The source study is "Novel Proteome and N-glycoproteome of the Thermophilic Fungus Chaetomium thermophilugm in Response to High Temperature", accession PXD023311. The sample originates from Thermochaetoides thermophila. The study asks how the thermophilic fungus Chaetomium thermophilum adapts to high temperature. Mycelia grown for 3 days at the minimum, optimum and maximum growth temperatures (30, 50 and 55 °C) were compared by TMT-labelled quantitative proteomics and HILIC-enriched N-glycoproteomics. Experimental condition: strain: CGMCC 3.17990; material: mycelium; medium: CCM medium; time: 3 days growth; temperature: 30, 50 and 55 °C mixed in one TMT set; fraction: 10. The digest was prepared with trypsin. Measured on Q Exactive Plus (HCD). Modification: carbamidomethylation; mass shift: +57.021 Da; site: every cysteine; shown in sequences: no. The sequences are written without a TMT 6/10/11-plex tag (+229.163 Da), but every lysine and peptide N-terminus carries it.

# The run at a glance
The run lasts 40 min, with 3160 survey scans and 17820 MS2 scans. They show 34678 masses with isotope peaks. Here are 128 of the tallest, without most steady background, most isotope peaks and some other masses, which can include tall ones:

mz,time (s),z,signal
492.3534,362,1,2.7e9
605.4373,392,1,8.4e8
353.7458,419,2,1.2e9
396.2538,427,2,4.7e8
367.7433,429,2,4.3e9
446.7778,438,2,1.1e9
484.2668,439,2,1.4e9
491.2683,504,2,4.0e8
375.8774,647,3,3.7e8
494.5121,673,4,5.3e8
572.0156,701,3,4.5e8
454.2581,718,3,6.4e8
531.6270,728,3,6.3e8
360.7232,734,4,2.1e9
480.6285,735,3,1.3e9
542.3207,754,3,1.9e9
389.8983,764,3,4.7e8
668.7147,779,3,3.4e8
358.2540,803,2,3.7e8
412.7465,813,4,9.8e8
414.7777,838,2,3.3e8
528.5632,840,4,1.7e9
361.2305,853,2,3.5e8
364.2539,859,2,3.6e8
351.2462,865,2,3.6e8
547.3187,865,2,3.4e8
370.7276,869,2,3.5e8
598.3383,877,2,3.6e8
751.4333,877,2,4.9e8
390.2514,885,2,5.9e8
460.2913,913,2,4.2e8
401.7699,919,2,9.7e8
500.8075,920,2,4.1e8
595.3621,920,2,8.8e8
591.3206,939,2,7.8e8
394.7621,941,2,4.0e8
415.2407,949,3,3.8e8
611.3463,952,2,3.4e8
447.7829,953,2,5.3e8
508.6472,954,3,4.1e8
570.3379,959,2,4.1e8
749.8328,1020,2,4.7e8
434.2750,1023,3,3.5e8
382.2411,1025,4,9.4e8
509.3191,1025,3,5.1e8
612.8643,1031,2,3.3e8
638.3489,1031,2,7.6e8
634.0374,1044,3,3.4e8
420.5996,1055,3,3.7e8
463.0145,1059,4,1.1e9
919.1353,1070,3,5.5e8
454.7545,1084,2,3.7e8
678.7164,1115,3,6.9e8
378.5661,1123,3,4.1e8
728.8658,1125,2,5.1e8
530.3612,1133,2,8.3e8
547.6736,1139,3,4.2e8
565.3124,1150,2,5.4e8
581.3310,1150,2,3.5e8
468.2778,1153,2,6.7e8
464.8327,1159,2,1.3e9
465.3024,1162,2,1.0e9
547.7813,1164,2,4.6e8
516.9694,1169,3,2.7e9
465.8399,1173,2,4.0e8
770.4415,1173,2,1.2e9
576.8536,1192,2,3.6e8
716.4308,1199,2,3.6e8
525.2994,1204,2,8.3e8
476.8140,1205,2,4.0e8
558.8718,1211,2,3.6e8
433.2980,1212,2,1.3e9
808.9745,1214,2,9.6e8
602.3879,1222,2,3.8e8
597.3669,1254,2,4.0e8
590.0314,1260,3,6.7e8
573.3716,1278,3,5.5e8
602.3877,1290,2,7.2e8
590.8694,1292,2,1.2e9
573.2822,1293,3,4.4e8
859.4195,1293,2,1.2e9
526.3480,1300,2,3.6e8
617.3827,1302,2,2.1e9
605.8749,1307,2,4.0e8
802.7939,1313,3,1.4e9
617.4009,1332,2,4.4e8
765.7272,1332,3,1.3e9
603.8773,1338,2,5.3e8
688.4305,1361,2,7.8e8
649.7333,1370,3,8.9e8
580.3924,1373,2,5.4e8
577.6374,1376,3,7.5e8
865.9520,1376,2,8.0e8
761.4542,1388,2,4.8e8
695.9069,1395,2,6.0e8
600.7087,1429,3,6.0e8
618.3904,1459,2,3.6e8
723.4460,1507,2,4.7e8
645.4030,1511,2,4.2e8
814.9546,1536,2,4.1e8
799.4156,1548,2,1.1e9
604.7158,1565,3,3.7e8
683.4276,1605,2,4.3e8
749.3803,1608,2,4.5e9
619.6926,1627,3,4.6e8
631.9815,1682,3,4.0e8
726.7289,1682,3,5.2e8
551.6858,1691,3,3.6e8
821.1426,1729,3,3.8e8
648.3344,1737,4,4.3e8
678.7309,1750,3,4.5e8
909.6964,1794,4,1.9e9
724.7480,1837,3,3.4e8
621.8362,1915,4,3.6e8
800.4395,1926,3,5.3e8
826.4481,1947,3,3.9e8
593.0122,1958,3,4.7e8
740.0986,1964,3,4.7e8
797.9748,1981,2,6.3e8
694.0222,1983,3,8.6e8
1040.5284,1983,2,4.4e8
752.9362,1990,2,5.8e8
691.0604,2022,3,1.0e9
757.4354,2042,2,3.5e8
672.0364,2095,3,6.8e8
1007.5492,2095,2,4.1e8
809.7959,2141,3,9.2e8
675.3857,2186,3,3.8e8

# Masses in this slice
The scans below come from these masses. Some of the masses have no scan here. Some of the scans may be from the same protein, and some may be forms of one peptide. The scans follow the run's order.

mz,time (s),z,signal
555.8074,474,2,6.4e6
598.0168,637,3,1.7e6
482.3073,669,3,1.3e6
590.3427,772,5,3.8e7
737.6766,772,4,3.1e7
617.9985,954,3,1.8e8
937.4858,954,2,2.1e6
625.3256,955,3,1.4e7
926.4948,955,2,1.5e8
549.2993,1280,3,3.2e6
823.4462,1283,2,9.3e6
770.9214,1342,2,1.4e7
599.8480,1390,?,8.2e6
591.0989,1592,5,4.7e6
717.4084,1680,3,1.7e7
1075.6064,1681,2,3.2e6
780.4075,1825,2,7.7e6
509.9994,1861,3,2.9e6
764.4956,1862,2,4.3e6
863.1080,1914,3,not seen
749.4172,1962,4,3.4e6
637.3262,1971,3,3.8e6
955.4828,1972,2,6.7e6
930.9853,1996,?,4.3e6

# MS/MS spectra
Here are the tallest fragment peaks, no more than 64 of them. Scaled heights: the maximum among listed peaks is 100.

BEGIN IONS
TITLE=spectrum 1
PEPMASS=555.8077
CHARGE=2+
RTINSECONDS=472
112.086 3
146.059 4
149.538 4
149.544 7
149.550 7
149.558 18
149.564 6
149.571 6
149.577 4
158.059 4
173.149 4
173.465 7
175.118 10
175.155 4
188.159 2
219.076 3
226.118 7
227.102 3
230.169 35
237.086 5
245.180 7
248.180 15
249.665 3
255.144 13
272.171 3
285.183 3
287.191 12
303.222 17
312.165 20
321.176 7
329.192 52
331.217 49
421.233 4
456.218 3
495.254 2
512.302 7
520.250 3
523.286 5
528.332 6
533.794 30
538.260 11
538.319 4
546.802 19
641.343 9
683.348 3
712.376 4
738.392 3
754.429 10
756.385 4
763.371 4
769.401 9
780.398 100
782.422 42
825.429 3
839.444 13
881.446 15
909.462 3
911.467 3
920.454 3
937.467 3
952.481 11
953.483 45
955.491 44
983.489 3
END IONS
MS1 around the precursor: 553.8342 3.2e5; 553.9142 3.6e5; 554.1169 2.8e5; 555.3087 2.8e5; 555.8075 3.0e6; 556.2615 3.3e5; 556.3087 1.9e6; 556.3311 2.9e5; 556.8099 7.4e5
Proposed peptide: TPQPEGPR
Posterior probability: 70%
Not ruled out: another sequence or form (prob. 30%)
Source protein: Uncharacterized protein (CTHT_0035070, G0S6P0, Chaetomium thermophilum), if the peptide is right
Matched peaks: y7 at 780.398, y3 at 329.192, b1 at 331.217, b5 at 782.422, tag ion at 230.169, y3-NH3 at 312.165, precursor-H2O++ at 546.802, a1 at 303.222, b6 at 839.444, y2-NH3 at 255.144, y5-NH3 at 538.260, a5 at 754.429, y1 at 175.118, PQ internal at 226.118, a3 at 528.332, y7-NH3 at 763.371, b3-H2O at 538.319, R-NH3 immonium at 112.086, y6 at 683.348, y2 at 272.171, PE internal at 227.102

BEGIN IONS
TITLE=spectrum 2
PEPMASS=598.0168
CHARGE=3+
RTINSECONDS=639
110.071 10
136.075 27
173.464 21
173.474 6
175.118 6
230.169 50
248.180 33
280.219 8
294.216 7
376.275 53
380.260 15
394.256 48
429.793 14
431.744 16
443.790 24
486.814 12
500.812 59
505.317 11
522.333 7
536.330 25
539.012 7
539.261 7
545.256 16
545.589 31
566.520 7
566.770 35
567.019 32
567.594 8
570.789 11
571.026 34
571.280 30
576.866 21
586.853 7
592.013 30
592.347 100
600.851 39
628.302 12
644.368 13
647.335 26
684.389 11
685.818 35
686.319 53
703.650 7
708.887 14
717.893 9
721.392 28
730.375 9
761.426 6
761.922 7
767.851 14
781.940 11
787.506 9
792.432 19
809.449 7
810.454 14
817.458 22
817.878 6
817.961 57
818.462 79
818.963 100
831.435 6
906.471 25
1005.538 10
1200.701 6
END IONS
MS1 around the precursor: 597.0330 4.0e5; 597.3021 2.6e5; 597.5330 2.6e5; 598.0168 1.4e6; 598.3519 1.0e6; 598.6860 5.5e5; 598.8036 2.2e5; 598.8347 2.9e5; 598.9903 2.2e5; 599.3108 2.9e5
Proposed peptide: KAEVNAESEK
Posterior probability: 99%
Not ruled out: none
Source protein: Mob1 family protein (CTHT_0033030, G0S5I0, Chaetomium thermophilum)
Matched peaks: y3 at 592.347, b5++ at 500.812, y1 at 376.275, tag ion at 230.169, b3++ at 394.256, b7++ at 600.851, precursor-H2O+++ at 592.013, y4 at 721.392, b6++ at 536.330, y6 at 906.471, b4++ at 443.790, y5 at 792.432, b9++ at 708.887, b8++ at 644.368, y2 at 505.317, y7 at 1005.538, b3 at 787.506, b1++ at 294.216, b7 at 1200.701

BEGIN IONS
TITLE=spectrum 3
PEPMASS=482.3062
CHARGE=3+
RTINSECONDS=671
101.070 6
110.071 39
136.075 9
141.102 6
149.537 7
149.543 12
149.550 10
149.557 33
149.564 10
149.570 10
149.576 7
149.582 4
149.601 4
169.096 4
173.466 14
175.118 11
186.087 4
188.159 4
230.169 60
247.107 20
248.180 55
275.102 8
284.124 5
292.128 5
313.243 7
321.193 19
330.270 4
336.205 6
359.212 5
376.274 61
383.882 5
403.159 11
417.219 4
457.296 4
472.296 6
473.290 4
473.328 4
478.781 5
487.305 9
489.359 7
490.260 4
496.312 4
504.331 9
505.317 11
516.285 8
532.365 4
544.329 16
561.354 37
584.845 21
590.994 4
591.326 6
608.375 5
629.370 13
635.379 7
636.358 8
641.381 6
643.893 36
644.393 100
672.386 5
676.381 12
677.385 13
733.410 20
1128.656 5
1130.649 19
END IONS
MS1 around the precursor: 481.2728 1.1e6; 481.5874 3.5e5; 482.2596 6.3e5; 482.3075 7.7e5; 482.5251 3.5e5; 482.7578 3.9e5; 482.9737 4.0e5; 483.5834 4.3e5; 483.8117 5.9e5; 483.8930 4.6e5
Proposed peptide: not identified

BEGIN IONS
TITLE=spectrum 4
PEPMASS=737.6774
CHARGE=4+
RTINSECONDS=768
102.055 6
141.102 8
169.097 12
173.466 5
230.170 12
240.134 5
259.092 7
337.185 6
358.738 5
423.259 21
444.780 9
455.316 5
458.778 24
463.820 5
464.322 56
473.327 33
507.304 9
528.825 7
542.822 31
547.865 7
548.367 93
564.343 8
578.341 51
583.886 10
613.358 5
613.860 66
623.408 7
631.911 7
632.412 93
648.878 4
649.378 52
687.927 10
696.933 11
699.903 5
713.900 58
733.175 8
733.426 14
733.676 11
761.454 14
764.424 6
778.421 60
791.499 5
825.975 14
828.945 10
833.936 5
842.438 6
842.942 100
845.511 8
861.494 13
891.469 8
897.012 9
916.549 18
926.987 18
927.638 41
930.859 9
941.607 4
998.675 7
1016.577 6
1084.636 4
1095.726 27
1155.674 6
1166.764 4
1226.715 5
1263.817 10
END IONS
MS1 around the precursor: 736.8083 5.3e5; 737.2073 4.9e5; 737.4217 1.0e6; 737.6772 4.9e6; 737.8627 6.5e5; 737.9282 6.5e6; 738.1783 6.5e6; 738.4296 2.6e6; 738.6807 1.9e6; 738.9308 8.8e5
Proposed peptide: KEEAPAAAAEEEPAPAPKPK
Posterior probability: 99%
Not ruled out: none
Source protein: Elongation factor 1-gamma-like protein (CTHT_0067860, G0SGX0, Chaetomium thermophilum)
Matched peaks: b12++ at 842.942, y8++ at 632.412, y6++ at 548.367, b8++ at 613.860, b11++ at 778.421, b10++ at 713.900, y4++ at 464.322, b9++ at 649.378, b7++ at 578.341, y4 at 927.638, y2 at 473.327, b6++ at 542.822, y6 at 1095.726, b4++ at 458.778, b3++ at 423.259, b4 at 916.549, b14++ at 926.987, precursor-NH3++++ at 733.426, y10++ at 761.454, y11++ at 825.975, y12++ at 861.494, tag ion at 230.170, AP internal at 169.097, y9++ at 696.933, precursor-NH3++++ isotope at 733.676, y7++ at 583.886, y9-H2O++ at 687.927, y8 at 1263.817, y13++ at 897.012, b5++ at 507.304, b3 at 845.511, b13++ at 891.469, precursor-H2O++++ at 733.175, AP-CO internal at 141.102, PAPK internal at 623.408, EE internal at 259.092, y5 at 998.675, y16++ at 1016.577, b7 at 1155.674, PAPA internal at 337.185, E immonium at 102.055, APA internal at 240.134, y2-H2O at 455.316, PAPAPK internal at 791.499, b2++ at 358.738, b12-H2O++ at 833.936, b8 at 1226.715, b6 at 1084.636, y7 at 1166.764

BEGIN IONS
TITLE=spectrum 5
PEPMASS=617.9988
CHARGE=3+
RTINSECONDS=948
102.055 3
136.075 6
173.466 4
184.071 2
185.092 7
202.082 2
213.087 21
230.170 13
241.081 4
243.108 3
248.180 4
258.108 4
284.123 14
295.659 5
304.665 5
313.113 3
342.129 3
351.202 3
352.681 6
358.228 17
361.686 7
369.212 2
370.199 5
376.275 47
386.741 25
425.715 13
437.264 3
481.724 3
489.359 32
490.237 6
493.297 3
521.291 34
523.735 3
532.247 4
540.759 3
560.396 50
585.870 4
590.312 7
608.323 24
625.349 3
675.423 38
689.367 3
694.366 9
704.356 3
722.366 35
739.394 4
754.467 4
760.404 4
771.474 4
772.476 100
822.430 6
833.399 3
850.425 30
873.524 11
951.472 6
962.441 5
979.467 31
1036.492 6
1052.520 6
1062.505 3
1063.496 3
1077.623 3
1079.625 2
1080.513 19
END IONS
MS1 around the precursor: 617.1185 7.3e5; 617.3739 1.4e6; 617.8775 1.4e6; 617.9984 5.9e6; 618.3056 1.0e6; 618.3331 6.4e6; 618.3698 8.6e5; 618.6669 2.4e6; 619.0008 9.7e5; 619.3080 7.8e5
Proposed peptide: QYSNQETPDALK
Posterior probability: 99%
Not ruled out: none
Source protein: Elongation factor 1-gamma-like protein (CTHT_0067860, G0SGX0, Chaetomium thermophilum)
Matched peaks: y5 at 772.476, y3 at 560.396, y1 at 376.275, y4 at 675.423, b4 at 722.366, b2 at 521.291, y2 at 489.359, b6 at 979.467, b5 at 850.425, y5++ at 386.741, b3 at 608.323, PD internal at 213.087, b7 at 1080.513, b1 at 358.228, PDA internal at 284.123, tag ion at 230.170, y6 at 873.524, a4 at 694.366, PD-CO internal at 185.092, b3-H2O at 590.312, a6 at 951.472, a7 at 1052.520, Y immonium at 136.075, a5 at 822.430, b6-NH3 at 962.441, QE internal at 258.108, y5-H2O at 754.467, b5-NH3 at 833.399, b4-H2O at 704.356, b7-NH3 at 1063.496, y6++ at 437.264, b7-H2O at 1062.505, a2 at 493.297, NQ internal at 243.108, E immonium at 102.055, SN-H2O internal at 184.071, SN internal at 202.082

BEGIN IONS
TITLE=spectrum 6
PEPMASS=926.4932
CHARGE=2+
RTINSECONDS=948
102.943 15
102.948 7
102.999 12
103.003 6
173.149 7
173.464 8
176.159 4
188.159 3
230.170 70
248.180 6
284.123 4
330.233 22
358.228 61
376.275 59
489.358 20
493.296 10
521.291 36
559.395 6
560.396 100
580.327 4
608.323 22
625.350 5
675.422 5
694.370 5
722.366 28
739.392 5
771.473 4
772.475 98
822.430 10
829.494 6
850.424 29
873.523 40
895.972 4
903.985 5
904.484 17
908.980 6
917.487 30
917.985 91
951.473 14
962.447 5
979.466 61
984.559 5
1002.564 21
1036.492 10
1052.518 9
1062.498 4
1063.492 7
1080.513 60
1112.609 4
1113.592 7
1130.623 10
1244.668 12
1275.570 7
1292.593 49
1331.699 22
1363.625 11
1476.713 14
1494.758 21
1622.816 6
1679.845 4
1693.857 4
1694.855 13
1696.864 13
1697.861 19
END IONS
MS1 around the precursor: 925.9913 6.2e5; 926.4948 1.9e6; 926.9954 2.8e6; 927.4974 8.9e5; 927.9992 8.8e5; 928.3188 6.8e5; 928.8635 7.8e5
Same neutral mass as scan 5, in a different charge state and at about the same time. Shared peaks include that scan's b6, b7, y1, y2, y3, y4, y5 and y6.
Proposed peptide: QYSNQETPDALK
Posterior probability: 99%
Not ruled out: none
Source protein: Elongation factor 1-gamma-like protein (CTHT_0067860, G0SGX0, Chaetomium thermophilum)
Matched peaks: y3 at 560.396, y5 at 772.475, precursor-NH3++ at 917.985, tag ion at 230.170, b6 at 979.466, b1 at 358.228, b7 at 1080.513, y1 at 376.275, b9 at 1292.593, y6 at 873.523, b2 at 521.291, precursor-H2O++ at 917.487, b5 at 850.424, b4 at 722.366, b3 at 608.323, y10 at 1331.699, a1 at 330.233, y11 at 1494.758, y7 at 1002.564, y2 at 489.358, b11 at 1476.713, a6 at 951.473, y9 at 1244.668, b10 at 1363.625, a2 at 493.296, y8 at 1130.623, a5 at 822.430, a7 at 1052.518, b9-NH3 at 1275.570, y8-NH3 at 1113.592, b7-NH3 at 1063.492, a4 at 694.370, y7-H2O at 984.559, y4 at 675.422, b6-NH3 at 962.447, b7-H2O at 1062.498, a3 at 580.327, PDA internal at 284.123, y8-H2O at 1112.609

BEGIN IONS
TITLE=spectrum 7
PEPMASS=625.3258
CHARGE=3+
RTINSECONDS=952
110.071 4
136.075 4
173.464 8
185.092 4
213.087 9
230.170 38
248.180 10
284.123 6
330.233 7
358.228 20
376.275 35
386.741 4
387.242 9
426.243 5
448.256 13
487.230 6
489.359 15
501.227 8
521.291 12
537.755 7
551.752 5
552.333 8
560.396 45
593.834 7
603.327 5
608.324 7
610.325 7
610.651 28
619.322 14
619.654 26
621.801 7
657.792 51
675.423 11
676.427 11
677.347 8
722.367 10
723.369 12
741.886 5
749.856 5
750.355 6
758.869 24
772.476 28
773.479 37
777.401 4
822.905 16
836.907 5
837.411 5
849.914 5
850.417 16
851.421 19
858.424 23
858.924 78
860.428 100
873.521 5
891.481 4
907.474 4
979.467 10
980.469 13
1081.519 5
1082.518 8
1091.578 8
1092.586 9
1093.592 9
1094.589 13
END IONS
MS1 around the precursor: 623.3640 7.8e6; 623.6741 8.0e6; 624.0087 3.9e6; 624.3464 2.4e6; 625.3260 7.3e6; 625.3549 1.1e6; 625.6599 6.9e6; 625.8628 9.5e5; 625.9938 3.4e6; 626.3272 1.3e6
Compared with scan 5, this peptide measures about 21.98 Da heavier. Recurring here: scan 5's b5, y1, y2, y3, y4, y5, y5++ and y6.
Proposed peptide: QYSNQETPDALK + a sodium ion in place of a proton (+21.982 Da) (site open)
Posterior probability: 90%
Not ruled out: none
Source protein: Elongation factor 1-gamma-like protein (CTHT_0067860, G0SGX0, Chaetomium thermophilum)
Matched peaks: y3 at 560.396, tag ion at 230.170, y1 at 376.275, y5 at 772.476, precursor-NH3+++ at 619.654, y11++ at 758.869, b1 at 358.228, b5 at 850.417, y2 at 489.359, precursor-H2O+++ at 619.322, b2 at 521.291, y4 at 675.423, b4 at 722.367, y10++ at 677.347, b3 at 608.324, a1 at 330.233, y11-NH3++ at 750.355, PDA internal at 284.123, y6 at 873.521, y5++ at 386.741, Y immonium at 136.075

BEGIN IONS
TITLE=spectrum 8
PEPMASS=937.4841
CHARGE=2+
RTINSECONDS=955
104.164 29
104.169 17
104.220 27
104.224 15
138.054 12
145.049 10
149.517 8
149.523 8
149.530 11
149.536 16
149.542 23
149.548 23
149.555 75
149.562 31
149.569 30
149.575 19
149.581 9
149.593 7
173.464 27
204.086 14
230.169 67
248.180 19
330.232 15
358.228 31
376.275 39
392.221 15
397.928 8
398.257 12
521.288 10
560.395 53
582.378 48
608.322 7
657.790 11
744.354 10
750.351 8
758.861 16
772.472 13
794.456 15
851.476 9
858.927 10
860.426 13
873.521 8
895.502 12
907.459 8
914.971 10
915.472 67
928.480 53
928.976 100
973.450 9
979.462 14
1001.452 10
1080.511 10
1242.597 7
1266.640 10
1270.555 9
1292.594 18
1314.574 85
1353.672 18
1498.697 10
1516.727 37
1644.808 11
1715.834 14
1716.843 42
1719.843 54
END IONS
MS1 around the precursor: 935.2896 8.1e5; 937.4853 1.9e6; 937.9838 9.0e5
Same neutral mass as scan 7, at another charge and at about the same time. A modification may sit on another residue here, which would move the fragments between the two sites. The peaks in common include that scan's b1, b2, b3, y1 and y3.
Proposed peptide: QYSNQETPDALK + a sodium ion in place of a proton (+21.982 Da) (site open)
Posterior probability: 90%
Not ruled out: none
Source protein: Elongation factor 1-gamma-like protein (CTHT_0067860, G0SGX0, Chaetomium thermophilum)
Matched peaks: precursor-NH3++ at 928.976, b9 at 1314.574, tag ion at 230.169, precursor-H2O++ at 928.480, y3 at 560.395, y1 at 376.275, y11 at 1516.727, b1 at 358.228, y10 at 1353.672, a1 at 330.232, y5 at 794.456, b6 at 979.462, y6 at 895.502, b2 at 521.288, b11 at 1498.697, b7 at 1080.511, y9 at 1266.640, y11-NH3++ at 750.351, b3 at 608.322

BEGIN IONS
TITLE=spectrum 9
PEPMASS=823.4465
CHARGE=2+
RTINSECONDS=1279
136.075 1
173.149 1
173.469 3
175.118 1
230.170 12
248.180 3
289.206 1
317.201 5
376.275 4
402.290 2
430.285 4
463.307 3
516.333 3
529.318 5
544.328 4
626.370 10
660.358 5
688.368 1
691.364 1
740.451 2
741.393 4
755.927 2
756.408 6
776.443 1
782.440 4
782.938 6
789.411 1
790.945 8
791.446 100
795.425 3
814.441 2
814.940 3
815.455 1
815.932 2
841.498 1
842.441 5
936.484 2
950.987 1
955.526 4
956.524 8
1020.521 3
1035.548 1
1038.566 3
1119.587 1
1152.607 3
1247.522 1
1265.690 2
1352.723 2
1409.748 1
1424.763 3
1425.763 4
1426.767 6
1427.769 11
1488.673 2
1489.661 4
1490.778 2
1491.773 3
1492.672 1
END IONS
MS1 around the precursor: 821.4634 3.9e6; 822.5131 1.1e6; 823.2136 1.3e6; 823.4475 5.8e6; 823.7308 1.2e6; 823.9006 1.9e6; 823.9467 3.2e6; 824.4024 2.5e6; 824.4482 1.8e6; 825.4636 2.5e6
Proposed peptide: SLNM[Oxidation]LTDYSK
Posterior probability: 99%
Not ruled out: none
Source protein: 4-aminobutyrate aminotransferase (CTHT_0025770, G0S677, Chaetomium thermophilum)
Matched peaks: precursor-CH4SO++ at 791.446, tag ion at 230.170, y3 at 626.370, b7-CH4SO at 956.524, y5 at 842.441, b1 at 317.201, y4 at 741.393, b3 at 544.328, y1 at 376.275, y6 at 955.526, b2 at 430.285, y8-CH4SO at 1152.607, y2 at 463.307, a3 at 516.333, b7 at 1020.521, precursor-H2O++ isotope at 814.940, y7-CH4SO at 1038.566, b5-CH4SO at 740.451, precursor-H2O++ at 814.441, y9-CH4SO at 1265.690, a2 at 402.290, b8-CH4SO at 1119.587, b6-CH4SO at 841.498, Y immonium at 136.075, b4 at 691.364, a1 at 289.206

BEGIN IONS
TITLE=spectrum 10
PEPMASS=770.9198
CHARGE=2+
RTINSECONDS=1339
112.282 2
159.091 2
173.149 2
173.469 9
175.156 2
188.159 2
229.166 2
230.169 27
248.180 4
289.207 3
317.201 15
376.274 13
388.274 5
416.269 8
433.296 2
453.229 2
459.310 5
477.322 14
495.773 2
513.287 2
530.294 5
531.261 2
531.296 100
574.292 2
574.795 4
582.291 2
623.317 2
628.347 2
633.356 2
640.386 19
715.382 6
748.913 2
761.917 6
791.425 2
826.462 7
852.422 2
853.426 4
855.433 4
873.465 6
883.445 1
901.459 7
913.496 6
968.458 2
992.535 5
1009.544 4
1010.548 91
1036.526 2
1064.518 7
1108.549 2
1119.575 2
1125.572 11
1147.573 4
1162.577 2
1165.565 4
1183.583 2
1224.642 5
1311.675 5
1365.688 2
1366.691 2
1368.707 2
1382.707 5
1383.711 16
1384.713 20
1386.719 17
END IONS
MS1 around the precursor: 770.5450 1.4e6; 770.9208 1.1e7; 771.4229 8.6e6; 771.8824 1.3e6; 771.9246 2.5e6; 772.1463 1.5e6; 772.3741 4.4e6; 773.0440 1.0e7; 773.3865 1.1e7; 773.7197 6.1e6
Proposed peptide: SVDPSWYTK
Posterior probability: 99%
Not ruled out: none
Source protein: Ubiquinone biosynthesis protein (CTHT_0048540, G0SB15, Chaetomium thermophilum)
Matched peaks: b3 at 531.296, y6 at 1010.548, tag ion at 230.169, y3 at 640.386, b1 at 317.201, y2 at 477.322, y1 at 376.274, y7 at 1125.572, b2 at 416.269, y4 at 826.462, b7 at 1064.518, b6 at 901.459, precursor-H2O++ at 761.917, a6 at 873.465, b5 at 715.382, y5 at 913.496, a2 at 388.274, y8 at 1224.642, y2-H2O at 459.310, y6-H2O at 992.535, b8 at 1165.565, a1 at 289.207, W immonium at 159.091, b3-H2O at 513.287, a7 at 1036.526, b4 at 628.347, y7-NH3 at 1108.549, b6-H2O at 883.445

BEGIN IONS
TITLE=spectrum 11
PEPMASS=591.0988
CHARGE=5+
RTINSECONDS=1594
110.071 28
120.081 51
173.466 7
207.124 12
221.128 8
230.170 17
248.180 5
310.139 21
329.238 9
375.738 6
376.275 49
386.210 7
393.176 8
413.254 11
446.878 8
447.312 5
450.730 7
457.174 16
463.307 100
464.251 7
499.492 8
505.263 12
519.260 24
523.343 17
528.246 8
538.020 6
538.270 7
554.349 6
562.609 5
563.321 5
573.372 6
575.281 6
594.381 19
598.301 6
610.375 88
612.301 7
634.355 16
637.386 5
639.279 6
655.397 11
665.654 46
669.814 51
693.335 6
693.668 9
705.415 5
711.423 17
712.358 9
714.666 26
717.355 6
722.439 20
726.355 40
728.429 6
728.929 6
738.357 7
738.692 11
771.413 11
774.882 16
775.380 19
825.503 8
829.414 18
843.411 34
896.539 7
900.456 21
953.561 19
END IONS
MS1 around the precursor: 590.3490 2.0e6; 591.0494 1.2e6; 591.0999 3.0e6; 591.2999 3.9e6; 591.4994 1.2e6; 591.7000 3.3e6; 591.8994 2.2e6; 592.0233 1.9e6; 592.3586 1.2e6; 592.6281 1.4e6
Proposed peptide: FWAHEHWDLPHPPDM[Oxidation]VTFSK
Posterior probability: 99%
Not ruled out: none
Source protein: 4-aminobutyrate aminotransferase (CTHT_0025770, G0S677, Chaetomium thermophilum)
Matched peaks: y2 at 463.307, y3 at 610.375, F immonium at 120.081, b8++ at 669.814, y1 at 376.275, b14+++ at 665.654, b9++ at 726.355, b11++ at 843.411, H immonium at 110.071, b15+++ at 714.666, b6++ at 519.260, b5 at 900.456, PPD internal at 310.139, b10++ isotope at 775.380, y4 at 711.423, tag ion at 230.170, b10++ at 774.882, PPDM[Oxidation] internal at 457.174, b3 at 634.355, b4 at 771.413, b8+++ at 446.878, b7++ at 612.301, b4++ at 386.210, b5++ at 450.730, b9-H2O++ at 717.355, b2 at 563.321, b11+++ at 562.609

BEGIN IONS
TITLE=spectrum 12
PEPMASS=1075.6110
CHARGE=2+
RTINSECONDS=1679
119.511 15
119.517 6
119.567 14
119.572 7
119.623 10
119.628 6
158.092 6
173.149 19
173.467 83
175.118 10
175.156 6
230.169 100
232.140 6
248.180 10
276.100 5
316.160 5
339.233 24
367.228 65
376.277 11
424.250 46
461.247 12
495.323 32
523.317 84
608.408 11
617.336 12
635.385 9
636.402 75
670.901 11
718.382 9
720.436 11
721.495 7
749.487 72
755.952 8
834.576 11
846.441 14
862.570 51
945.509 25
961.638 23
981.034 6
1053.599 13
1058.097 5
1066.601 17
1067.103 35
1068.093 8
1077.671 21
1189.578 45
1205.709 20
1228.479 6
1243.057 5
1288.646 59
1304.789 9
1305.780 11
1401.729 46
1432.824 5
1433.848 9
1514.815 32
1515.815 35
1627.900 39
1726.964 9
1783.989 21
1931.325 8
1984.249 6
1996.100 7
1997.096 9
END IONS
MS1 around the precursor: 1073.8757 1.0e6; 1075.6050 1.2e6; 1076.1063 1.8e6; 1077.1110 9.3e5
Proposed peptide: HGVLLIVDEVQTGVGATGR
Posterior probability: 99%
Not ruled out: none
Source protein: 4-aminobutyrate aminotransferase (CTHT_0025770, G0S677, Chaetomium thermophilum)
Matched peaks: tag ion at 230.169, b3 at 523.317, b4 at 636.402, b5 at 749.487, b1 at 367.228, y13 at 1288.646, b6 at 862.570, b2 at 424.250, y14 at 1401.729, y12 at 1189.578, y16 at 1627.900, precursor-NH3++ at 1067.103, y15 isotope at 1515.815, y15 at 1514.815, a3 at 495.323, y10 at 945.509, a1 at 339.233, b7 at 961.638, y18 at 1783.989, b9 at 1205.709, precursor-H2O++ at 1066.601, y9 at 846.441, y7 at 617.336, y5 at 461.247, a6 at 834.576, a4 at 608.408, y1 at 175.118, y8 at 718.382, y17 at 1726.964, a5 at 721.495, y1-NH3 at 158.092, y2 at 232.140, b11 at 1432.824, y3-NH3 at 316.160

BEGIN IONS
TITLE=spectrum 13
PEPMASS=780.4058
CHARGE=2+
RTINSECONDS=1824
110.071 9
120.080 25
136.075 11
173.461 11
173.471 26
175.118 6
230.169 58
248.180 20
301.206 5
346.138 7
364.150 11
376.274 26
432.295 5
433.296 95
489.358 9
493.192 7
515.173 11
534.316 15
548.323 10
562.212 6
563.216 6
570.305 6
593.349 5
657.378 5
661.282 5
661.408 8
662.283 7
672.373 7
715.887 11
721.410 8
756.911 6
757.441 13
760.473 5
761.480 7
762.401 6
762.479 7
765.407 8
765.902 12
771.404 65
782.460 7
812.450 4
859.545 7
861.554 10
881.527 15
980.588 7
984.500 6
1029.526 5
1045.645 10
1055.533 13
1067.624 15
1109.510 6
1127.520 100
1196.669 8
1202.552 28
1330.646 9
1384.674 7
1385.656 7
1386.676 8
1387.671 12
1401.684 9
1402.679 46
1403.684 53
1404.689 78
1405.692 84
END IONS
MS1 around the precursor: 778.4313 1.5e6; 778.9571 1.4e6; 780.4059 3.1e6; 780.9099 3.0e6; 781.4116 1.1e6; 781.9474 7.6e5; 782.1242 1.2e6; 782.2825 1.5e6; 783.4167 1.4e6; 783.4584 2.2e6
Proposed peptide: no peptide assigned

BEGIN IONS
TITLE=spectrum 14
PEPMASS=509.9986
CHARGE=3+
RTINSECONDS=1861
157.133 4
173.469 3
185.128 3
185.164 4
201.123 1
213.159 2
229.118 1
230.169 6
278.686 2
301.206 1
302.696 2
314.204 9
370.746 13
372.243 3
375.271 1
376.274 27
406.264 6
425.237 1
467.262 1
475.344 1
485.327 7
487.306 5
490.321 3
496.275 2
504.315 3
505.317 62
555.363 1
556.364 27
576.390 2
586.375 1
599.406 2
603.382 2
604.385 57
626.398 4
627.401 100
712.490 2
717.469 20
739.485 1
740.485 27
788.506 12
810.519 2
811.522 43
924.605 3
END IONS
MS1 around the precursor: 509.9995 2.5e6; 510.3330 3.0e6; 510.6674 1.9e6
Proposed peptide: AALAAIAIVEK
Posterior probability: 99%
Not ruled out: none
Source protein: Elongation factor 1-gamma-like protein (CTHT_0067860, G0SGX0, Chaetomium thermophilum)
Matched peaks: b5 at 627.401, y2 at 505.317, y3 at 604.385, b7 at 811.522, y1 at 376.274, b4 at 556.364, b6 at 740.485, y4 at 717.469, y5 at 788.506, b3 at 485.327, tag ion at 230.169, y2-H2O at 487.306, AL-CO internal at 157.133, IV-CO internal at 185.164, AL internal at 185.128, b8 at 924.605, b2 at 372.243, a5 at 599.406, IV internal at 213.159, y3++ at 302.696, a6 at 712.490, VE internal at 229.118, VE-CO internal at 201.123, y3-H2O at 586.375, b1 at 301.206

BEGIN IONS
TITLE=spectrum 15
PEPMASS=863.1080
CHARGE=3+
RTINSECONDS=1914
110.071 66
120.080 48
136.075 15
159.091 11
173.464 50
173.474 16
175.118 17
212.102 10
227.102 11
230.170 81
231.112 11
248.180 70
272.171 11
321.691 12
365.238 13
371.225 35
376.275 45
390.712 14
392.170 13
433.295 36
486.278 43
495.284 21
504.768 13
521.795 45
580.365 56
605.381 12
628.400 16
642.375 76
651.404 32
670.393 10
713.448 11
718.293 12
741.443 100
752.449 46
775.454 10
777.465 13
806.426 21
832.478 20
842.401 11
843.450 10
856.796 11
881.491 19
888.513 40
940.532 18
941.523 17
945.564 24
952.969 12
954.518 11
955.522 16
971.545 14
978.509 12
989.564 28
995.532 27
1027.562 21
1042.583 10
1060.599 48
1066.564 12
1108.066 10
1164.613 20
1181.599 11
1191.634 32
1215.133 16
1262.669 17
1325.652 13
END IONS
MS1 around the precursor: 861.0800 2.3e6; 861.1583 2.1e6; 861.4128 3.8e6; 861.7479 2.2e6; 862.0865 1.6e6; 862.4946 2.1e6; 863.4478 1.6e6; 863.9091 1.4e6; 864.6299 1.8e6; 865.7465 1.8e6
Proposed peptide: unidentified

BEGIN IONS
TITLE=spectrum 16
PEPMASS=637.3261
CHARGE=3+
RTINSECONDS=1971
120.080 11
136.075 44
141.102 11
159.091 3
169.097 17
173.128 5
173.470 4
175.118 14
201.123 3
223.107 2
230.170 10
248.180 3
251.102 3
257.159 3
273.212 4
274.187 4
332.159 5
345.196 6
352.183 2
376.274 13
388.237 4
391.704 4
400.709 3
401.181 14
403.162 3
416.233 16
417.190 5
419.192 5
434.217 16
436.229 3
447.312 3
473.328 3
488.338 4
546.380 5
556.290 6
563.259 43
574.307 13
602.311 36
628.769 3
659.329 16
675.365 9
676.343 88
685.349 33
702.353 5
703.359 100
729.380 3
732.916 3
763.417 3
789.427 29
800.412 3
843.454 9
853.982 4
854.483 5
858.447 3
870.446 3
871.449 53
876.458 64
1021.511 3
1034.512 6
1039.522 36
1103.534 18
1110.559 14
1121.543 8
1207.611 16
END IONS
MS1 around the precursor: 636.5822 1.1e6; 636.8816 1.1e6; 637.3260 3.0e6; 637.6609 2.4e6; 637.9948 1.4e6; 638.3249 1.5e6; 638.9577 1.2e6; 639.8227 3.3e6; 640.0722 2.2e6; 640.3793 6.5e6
Proposed peptide: DAWTPAYSILECVR
Posterior probability: 99%
Not ruled out: none
Source protein: Putative ubiquitin protein (CTHT_0057920, G0SCP1, Chaetomium thermophilum)
Matched peaks: b4 at 703.359, y5 at 676.343, y7 at 876.458, b6 at 871.449, Y immonium at 136.075, y4 at 563.259, y8 at 1039.522, b3 at 602.311, b4-H2O at 685.349, y6 at 789.427, b8-H2O at 1103.534, PA internal at 169.097, b2 at 416.233, y3 at 434.217, y10 at 1207.611, y9 at 1110.559, y1 at 175.118, PA-CO internal at 141.102, tag ion at 230.170, a6 at 843.454, a4 at 675.365, b8 at 1121.543, b1 at 345.196, b7 at 1034.512, SI-CO internal at 173.128, y3-NH3 at 417.190, PAY internal at 332.159, PAYS internal at 419.192, a2 at 388.237, y2 at 274.187, y8-H2O at 1021.511, SI internal at 201.123, YS internal at 251.102, W immonium at 159.091, LEC internal at 403.162, y7-H2O at 858.447, b5 at 800.412, y2-NH3 at 257.159, YS-CO internal at 223.107

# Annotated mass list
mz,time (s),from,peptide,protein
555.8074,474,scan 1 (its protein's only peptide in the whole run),TPQPEGPR (uncertain),"Uncharacterized protein (G0S6P0), if the peptide is right (rests on one peptide)"
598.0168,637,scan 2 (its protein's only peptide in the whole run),KAEVNAESEK,Mob1 family protein (G0S5I0) (rests on one peptide)
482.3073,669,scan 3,unknown,-
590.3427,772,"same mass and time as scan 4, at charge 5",KEEAPAAAAEEEPAPAPKPK,Elongation factor 1-gamma-like protein (G0SGX0)
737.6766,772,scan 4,KEEAPAAAAEEEPAPAPKPK,Elongation factor 1-gamma-like protein (G0SGX0)
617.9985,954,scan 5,QYSNQETPDALK,Elongation factor 1-gamma-like protein (G0SGX0)
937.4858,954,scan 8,QYSNQETPDALK + a sodium ion in place of a proton (+21.982 Da) (site open),Elongation factor 1-gamma-like protein (G0SGX0)
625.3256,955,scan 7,"QYSNQETPDALK and a sodium ion in place of a proton (+21.982 Da), position not fixed by the fragments",Elongation factor 1-gamma-like protein (G0SGX0)
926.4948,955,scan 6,QYSNQETPDALK,Elongation factor 1-gamma-like protein (G0SGX0)
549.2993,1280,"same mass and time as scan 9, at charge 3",SLNM[Oxidation]LTDYSK,4-aminobutyrate aminotransferase (G0S677)
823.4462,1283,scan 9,SLNM[Oxidation]LTDYSK,4-aminobutyrate aminotransferase (G0S677)
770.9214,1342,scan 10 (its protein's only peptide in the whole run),SVDPSWYTK,Ubiquinone biosynthesis protein (G0SB15) (rests on one peptide)
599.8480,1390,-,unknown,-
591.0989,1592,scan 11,FWAHEHWDLPHPPDM[Oxidation]VTFSK,4-aminobutyrate aminotransferase (G0S677)
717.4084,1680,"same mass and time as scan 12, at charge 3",HGVLLIVDEVQTGVGATGR,4-aminobutyrate aminotransferase (G0S677)
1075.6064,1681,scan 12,HGVLLIVDEVQTGVGATGR,4-aminobutyrate aminotransferase (G0S677)
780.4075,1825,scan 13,unknown,-
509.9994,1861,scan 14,AALAAIAIVEK,Elongation factor 1-gamma-like protein (G0SGX0)
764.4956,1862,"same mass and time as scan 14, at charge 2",AALAAIAIVEK,Elongation factor 1-gamma-like protein (G0SGX0)
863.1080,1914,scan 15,unknown,-
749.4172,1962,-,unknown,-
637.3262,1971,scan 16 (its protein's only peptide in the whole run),DAWTPAYSILECVR,Putative ubiquitin protein (G0SCP1) (rests on one peptide)
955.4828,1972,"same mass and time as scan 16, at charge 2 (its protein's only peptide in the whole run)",DAWTPAYSILECVR,Putative ubiquitin protein (G0SCP1) (rests on one peptide)
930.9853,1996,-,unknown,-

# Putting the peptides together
- Scans 4, 5, 6, 7, 8 and 14: 3 peptides of Elongation factor 1-gamma-like protein (CTHT_0067860, G0SGX0, Chaetomium thermophilum). These scans cover residues 132-142, 235-254 and 273-284 of its 413 residues.
- Scans 9, 11 and 12: 3 peptides of 4-aminobutyrate aminotransferase (CTHT_0025770, G0S677, Chaetomium thermophilum). These scans cover residues 78-87 and 326-364 of its 506 residues.